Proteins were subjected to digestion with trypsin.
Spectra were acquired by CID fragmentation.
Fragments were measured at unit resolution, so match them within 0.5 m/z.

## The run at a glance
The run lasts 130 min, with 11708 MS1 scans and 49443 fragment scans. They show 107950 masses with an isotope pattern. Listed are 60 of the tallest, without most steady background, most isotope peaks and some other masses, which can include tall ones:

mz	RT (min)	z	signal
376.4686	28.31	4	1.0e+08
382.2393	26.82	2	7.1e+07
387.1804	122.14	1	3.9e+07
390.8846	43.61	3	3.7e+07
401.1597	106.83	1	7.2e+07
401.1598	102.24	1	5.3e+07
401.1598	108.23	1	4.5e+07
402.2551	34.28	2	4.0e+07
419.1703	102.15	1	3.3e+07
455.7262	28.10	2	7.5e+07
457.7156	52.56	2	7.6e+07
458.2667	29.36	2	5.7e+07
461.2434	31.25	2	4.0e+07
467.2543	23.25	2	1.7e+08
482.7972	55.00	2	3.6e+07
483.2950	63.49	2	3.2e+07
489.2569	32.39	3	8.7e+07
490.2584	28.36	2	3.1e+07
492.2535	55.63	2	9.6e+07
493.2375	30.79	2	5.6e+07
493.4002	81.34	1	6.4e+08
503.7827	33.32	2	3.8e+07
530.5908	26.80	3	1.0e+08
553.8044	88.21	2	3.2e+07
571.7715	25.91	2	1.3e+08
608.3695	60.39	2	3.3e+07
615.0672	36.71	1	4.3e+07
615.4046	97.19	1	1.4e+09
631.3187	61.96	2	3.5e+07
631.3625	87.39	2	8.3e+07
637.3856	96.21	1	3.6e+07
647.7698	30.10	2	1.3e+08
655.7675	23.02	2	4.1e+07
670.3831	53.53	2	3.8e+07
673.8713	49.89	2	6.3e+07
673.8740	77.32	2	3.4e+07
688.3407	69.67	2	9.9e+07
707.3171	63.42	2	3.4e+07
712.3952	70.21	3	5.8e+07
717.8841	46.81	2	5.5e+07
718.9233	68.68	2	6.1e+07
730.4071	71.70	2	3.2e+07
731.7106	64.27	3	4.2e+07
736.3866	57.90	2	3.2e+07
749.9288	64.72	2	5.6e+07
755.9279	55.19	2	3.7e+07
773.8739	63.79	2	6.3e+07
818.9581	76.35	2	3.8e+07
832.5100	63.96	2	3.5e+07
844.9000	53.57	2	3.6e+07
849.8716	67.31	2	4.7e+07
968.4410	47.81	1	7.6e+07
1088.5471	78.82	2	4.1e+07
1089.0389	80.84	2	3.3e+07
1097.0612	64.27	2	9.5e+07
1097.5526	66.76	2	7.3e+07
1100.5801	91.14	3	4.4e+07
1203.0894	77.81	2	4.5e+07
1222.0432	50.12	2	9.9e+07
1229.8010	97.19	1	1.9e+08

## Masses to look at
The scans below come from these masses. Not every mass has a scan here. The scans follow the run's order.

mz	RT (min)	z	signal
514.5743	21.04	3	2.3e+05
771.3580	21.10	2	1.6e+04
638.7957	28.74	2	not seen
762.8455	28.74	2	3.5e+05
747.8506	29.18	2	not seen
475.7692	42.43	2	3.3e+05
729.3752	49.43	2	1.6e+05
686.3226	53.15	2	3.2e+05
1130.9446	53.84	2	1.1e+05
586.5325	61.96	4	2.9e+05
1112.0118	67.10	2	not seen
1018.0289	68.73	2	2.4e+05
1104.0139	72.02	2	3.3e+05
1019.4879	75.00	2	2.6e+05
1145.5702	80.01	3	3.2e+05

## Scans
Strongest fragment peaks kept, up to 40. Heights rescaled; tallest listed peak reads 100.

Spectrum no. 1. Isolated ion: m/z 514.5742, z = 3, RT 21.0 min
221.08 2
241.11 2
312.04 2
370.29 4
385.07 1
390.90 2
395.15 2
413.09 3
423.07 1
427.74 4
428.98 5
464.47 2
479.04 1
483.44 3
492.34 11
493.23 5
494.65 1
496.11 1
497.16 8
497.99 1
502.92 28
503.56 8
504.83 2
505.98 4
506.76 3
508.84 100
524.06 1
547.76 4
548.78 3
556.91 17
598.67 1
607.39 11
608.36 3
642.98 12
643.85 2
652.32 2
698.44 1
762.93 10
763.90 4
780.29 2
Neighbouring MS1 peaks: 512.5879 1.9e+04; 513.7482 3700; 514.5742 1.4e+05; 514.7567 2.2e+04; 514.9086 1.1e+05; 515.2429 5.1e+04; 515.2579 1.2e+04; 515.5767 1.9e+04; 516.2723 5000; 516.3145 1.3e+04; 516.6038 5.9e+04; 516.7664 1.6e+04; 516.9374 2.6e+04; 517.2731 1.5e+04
Best candidate: QEATEEDVQHVEK
Confidence in the match: 99%
Fragment matches: 508.84 is prec-H2O³⁺, 556.91 is y9²⁺, 642.98 is y11²⁺, 492.34 is y8²⁺, 607.39 is y10²⁺, 428.98 is y11³⁺, 370.29 is y6²⁺, 547.76 is y9-H2O²⁺, 427.74 is y7²⁺, 413.09 is b4-NH3, 241.11 is b2-NH3

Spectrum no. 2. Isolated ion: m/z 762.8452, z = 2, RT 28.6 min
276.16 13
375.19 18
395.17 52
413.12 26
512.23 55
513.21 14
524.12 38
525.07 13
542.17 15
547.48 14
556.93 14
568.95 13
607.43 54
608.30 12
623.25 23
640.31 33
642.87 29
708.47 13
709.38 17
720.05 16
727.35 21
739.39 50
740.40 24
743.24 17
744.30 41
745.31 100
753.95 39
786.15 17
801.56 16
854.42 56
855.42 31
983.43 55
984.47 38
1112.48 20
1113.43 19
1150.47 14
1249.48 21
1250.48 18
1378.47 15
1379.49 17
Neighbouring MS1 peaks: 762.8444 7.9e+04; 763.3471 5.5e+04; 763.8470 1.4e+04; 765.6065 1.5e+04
Compared with scan 1, this peptide measures about 17.02 Da lighter. The peaks in common include scan 1's y9²⁺, y10²⁺ and y11²⁺.
Best candidate: (-17.03)-QEATEEDVQHVEK
Confidence in the match: 99%
Fragment matches: 854.42 is y7, 512.23 is y4, 983.43 is y8, 607.43 is y10²⁺, 395.17 is b4-H2O, 739.39 is y6, 753.95 is prec-H2O²⁺, 524.12 is b5-H2O, 984.47 is y8 isotope, 640.31 is y5, 855.42 is y7 isotope, 642.87 is y11²⁺, 413.12 is b4, 740.40 is y6 isotope, 623.25 is y5-NH3, 1249.48 is b11, 1112.48 is y9, 1250.48 is b11 isotope, 375.19 is y3, 786.15 is b7, 542.17 is b5, 1378.47 is b12, 513.21 is y4 isotope, 556.93 is y9²⁺, 1150.47 is b10, 276.16 is y2

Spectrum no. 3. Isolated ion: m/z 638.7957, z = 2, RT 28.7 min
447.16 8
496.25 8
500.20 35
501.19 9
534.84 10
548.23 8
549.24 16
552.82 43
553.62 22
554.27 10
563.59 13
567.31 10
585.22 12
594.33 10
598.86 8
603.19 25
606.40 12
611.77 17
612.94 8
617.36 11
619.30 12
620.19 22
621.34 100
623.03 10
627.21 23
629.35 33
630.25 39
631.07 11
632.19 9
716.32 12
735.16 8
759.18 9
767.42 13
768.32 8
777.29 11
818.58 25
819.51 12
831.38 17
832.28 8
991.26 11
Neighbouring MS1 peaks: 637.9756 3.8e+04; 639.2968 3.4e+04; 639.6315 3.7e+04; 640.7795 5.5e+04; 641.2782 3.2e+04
Best candidate: TALC(+57.02)DSEPEVR
Confidence in the match: 99%
Fragment matches: 552.82 is y9²⁺, 500.20 is y4, 629.35 is y5, 831.38 is y7, 716.32 is y6, 777.29 is b7, 991.26 is y8, 759.18 is b7-H2O, 501.19 is y4 isotope, 496.25 is y8²⁺, 832.28 is y7 isotope

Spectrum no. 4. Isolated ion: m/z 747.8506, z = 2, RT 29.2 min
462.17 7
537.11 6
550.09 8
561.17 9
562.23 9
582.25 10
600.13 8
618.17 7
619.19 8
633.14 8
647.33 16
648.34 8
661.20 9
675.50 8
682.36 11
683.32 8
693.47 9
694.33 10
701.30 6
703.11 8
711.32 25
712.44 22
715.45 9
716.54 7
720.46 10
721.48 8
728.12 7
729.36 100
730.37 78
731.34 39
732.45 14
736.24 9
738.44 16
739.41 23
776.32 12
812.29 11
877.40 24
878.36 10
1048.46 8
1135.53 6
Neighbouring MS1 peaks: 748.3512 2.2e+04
Best candidate: SSDASGLTEGQIDSK
Confidence in the match: 90%
Fragment matches: 877.40 is y8, 647.33 is y6, 776.32 is y7, 878.36 is y8 isotope, 648.34 is y6 isotope, 600.13 is b7-H2O, 618.17 is b7, 462.17 is y4, 701.30 is b8-H2O

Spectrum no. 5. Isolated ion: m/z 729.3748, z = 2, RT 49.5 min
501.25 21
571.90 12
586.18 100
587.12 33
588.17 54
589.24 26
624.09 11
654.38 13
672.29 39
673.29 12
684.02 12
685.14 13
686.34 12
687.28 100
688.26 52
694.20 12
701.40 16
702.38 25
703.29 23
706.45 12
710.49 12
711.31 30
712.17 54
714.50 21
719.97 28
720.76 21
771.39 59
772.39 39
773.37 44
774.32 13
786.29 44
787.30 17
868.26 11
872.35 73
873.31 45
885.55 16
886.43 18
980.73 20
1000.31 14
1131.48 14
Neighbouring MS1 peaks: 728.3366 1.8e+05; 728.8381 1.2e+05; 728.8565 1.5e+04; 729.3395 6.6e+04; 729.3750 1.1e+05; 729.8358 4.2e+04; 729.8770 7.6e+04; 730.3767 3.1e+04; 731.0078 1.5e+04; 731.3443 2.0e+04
Best candidate: GGVIMDVVTPDQAR
Confidence in the match: 90%
Fragment matches: 586.18 is y5, 687.28 is y6, 872.35 is b9, 771.39 is b8, 688.26 is y6 isotope, 873.31 is b9 isotope, 786.29 is y7, 672.29 is b7, 587.12 is y5 isotope, 787.30 is y7 isotope, 885.55 is y8, 1131.48 is y10, 1000.31 is y9, 673.29 is b7 isotope

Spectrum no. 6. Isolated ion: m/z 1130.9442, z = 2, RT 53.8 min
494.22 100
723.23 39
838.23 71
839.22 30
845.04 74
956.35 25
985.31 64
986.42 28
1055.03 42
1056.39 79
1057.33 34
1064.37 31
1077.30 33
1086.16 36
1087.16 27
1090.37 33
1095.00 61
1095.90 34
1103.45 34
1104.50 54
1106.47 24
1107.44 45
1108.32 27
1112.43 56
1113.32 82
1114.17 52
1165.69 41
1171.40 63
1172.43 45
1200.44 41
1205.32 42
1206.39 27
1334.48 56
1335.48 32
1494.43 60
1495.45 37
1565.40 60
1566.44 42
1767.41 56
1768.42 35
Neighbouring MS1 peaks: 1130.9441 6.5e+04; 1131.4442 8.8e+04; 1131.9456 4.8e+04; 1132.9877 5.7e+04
Best candidate: YGEMSQAC(+57.02)YDAFDNDPYSK
Confidence in the match: 99%
Fragment matches: 494.22 is y4, 1056.39 is y9, 838.23 is y7, 985.31 is y8, 1171.40 is y10, 1494.43 is y12, 1565.40 is y13, 1767.41 is b15, 1334.48 is y11, 1172.43 is y10 isotope, 1566.44 is y13 isotope, 1205.32 is b10, 723.23 is y6, 1495.45 is y12 isotope, 1768.42 is b15 isotope, 1057.33 is y9 isotope, 1090.37 is b9, 1335.48 is y11 isotope, 839.22 is y7 isotope, 986.42 is y8 isotope, 1206.39 is b10 isotope, 956.35 is y16²⁺

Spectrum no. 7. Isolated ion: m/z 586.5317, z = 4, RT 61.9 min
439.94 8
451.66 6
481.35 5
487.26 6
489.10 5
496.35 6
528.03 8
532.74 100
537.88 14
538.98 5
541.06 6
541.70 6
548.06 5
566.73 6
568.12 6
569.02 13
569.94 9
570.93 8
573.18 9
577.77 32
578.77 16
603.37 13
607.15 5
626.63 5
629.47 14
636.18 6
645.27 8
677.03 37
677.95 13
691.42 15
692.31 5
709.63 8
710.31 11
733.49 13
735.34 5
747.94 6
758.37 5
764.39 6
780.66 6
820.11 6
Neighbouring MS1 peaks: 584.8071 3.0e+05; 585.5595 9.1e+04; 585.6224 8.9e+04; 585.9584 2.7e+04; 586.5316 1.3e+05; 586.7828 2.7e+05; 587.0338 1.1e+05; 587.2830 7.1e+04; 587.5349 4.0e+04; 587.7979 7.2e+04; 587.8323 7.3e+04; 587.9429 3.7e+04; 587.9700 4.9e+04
Best candidate: ESPGSGSFELFMIHPN(+0.98)GTGLHK
Confidence in the match: 65%
Fragment matches: 532.74 is y14³⁺, 677.03 is y12²⁺, 629.47 is y17³⁺, 537.88 is y10²⁺, 603.37 is y11²⁺, 733.49 is y13²⁺, 710.31 is y7-NH3

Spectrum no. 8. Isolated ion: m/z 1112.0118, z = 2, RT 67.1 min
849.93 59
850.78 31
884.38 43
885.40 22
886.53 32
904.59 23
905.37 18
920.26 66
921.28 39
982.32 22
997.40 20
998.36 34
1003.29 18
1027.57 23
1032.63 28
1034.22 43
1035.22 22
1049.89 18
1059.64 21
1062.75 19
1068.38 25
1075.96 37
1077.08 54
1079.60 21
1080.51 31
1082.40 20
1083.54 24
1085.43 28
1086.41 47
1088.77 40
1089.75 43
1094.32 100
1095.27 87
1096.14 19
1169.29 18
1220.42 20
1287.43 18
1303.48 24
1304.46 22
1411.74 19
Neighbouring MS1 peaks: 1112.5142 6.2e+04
Best candidate: SAALIGDFNNWNPDADVM(+15.99)TR
Confidence in the match: 90%
Fragment matches: 920.26 is y8, 1034.22 is y9, 884.38 is y15²⁺, 921.28 is y8 isotope, 1068.38 is y19²⁺, 1303.48 is b12, 1304.46 is b12 isotope, 1035.22 is y9 isotope, 997.40 is y17²⁺, 1220.42 is y10, 1003.29 is b10

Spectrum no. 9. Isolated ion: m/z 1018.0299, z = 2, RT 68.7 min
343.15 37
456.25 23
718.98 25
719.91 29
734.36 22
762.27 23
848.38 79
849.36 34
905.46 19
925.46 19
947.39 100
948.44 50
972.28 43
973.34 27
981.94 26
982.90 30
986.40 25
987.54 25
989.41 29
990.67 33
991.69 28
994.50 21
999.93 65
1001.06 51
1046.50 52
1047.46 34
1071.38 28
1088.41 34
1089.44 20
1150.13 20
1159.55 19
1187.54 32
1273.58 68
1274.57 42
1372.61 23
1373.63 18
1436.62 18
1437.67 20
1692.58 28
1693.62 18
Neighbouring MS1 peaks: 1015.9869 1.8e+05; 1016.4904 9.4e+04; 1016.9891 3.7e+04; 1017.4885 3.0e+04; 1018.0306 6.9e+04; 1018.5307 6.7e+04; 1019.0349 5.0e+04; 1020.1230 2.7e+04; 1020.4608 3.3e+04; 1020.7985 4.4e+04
Best candidate: GFDQSQVNLVVNYDLPVK
Confidence in the match: 99%
Fragment matches: 947.39 is y8, 848.38 is y7, 1273.58 is y11, 1046.50 is y9, 948.44 is y8 isotope, 1274.57 is y11 isotope, 343.15 is y3, 1088.41 is b10, 1047.46 is y9 isotope, 849.36 is y7 isotope, 1187.54 is b11, 989.41 is b9, 1071.38 is b10-NH3, 762.27 is b7, 456.25 is y4, 1372.61 is y12, 734.36 is y6, 1089.44 is b10 isotope, 1159.55 is y10, 1436.62 is a13, 1373.63 is y12 isotope

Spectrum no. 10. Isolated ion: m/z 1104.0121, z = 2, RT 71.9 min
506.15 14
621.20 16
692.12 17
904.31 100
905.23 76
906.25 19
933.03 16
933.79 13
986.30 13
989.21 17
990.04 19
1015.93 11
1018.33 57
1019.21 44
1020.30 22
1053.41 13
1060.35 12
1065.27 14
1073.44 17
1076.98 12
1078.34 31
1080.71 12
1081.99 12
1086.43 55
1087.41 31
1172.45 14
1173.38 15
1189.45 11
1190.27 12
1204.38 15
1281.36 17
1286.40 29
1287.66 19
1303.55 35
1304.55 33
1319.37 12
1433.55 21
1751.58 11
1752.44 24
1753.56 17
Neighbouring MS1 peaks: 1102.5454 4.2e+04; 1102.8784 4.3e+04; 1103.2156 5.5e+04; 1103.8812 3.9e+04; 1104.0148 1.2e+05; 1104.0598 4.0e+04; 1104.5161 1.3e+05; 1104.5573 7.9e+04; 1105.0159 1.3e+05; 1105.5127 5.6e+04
Against scan 8, this peptide measures about 16.00 Da lighter. The peaks in common include that scan's b12. Moved by the same mass, divided by the ion's charge: that scan's y8 to 904.31, y9 to 1018.33, y10 to 1204.38, y17²⁺ to 989.21, y19²⁺ to 1060.35.
Best candidate: SAALIGDFNNWNPDADVMTR
Confidence in the match: 99%
Fragment matches: 904.31 is y8, 1018.33 is y9, 1019.21 is y9 isotope, 1303.55 is b12, 1304.55 is b12 isotope, 1286.40 is b12-NH3, 692.12 is y6, 989.21 is y17²⁺, 621.20 is y5, 933.03 is y16²⁺, 1204.38 is y10, 506.15 is y4, 1172.45 is b11-NH3, 986.30 is b10-NH3, 1060.35 is y19²⁺, 1751.58 is y15, 1189.45 is b11, 1015.93 is y18-H2O²⁺

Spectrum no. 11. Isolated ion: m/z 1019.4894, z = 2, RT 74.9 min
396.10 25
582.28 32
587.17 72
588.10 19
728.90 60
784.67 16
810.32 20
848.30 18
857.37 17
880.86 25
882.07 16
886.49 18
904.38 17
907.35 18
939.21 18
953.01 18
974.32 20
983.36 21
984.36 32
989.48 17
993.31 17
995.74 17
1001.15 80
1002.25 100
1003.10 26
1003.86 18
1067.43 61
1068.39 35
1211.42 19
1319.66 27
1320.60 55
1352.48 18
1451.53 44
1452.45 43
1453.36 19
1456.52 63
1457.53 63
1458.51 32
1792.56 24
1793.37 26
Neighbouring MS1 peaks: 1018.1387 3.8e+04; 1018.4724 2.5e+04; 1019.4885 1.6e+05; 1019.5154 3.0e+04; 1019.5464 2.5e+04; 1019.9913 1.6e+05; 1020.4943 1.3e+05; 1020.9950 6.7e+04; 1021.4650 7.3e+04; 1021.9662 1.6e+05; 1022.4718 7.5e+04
Best candidate: (-17.03)-QNLGWPYEPFHVPEDVK
Confidence in the match: 99%
Fragment matches: 587.17 is y5, 1456.52 is y12, 1457.53 is y12 isotope, 1067.43 is y9, 728.90 is y12²⁺, 1451.53 is b12, 1452.45 is b12 isotope, 582.28 is b5, 1793.37 is b15 isotope, 396.10 is b4, 1792.56 is b15, 588.10 is y5 isotope, 907.35 is y15²⁺, 1352.48 is b11

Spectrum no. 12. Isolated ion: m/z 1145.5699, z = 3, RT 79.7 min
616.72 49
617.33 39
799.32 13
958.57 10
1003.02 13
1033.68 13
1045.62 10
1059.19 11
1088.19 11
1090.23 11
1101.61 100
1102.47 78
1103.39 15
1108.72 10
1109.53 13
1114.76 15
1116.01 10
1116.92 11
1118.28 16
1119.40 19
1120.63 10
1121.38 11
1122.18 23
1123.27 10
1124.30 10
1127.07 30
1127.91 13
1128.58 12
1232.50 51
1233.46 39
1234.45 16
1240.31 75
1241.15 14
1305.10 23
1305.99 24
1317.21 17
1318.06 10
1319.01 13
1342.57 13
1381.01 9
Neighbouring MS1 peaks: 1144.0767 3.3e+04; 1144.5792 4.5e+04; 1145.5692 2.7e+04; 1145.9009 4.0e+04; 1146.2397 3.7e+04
Best candidate: GYPVWADPNC(+57.02)VEPFLNENVPPPAAAPSIVNAK at M+1
Confidence in the match: 60%
Fragment matches: 1101.61 is b19²⁺, 1232.50 is y13, 616.72 is y13²⁺, 1233.46 is y13 isotope, 799.32 is y8, 1088.19 is y21²⁺, 1381.01 is y26²⁺

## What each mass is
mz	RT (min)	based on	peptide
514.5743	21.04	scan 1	QEATEEDVQHVEK
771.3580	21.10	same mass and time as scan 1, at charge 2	QEATEEDVQHVEK
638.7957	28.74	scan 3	TALC(+57.02)DSEPEVR
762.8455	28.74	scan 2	(-17.03)-QEATEEDVQHVEK
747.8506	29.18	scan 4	SSDASGLTEGQIDSK
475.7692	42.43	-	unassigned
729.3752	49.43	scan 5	GGVIMDVVTPDQAR
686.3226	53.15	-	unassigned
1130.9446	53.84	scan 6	YGEMSQAC(+57.02)YDAFDNDPYSK
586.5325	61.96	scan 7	ESPGSGSFELFMIHPN(+0.98)GTGLHK (uncertain)
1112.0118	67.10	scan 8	SAALIGDFNNWNPDADVM(+15.99)TR
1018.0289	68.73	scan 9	GFDQSQVNLVVNYDLPVK
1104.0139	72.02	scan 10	SAALIGDFNNWNPDADVMTR
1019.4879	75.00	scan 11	(-17.03)-QNLGWPYEPFHVPEDVK
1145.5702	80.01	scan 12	GYPVWADPNC(+57.02)VEPFLNENVPPPAAAPSIVNAK at M+1 (uncertain)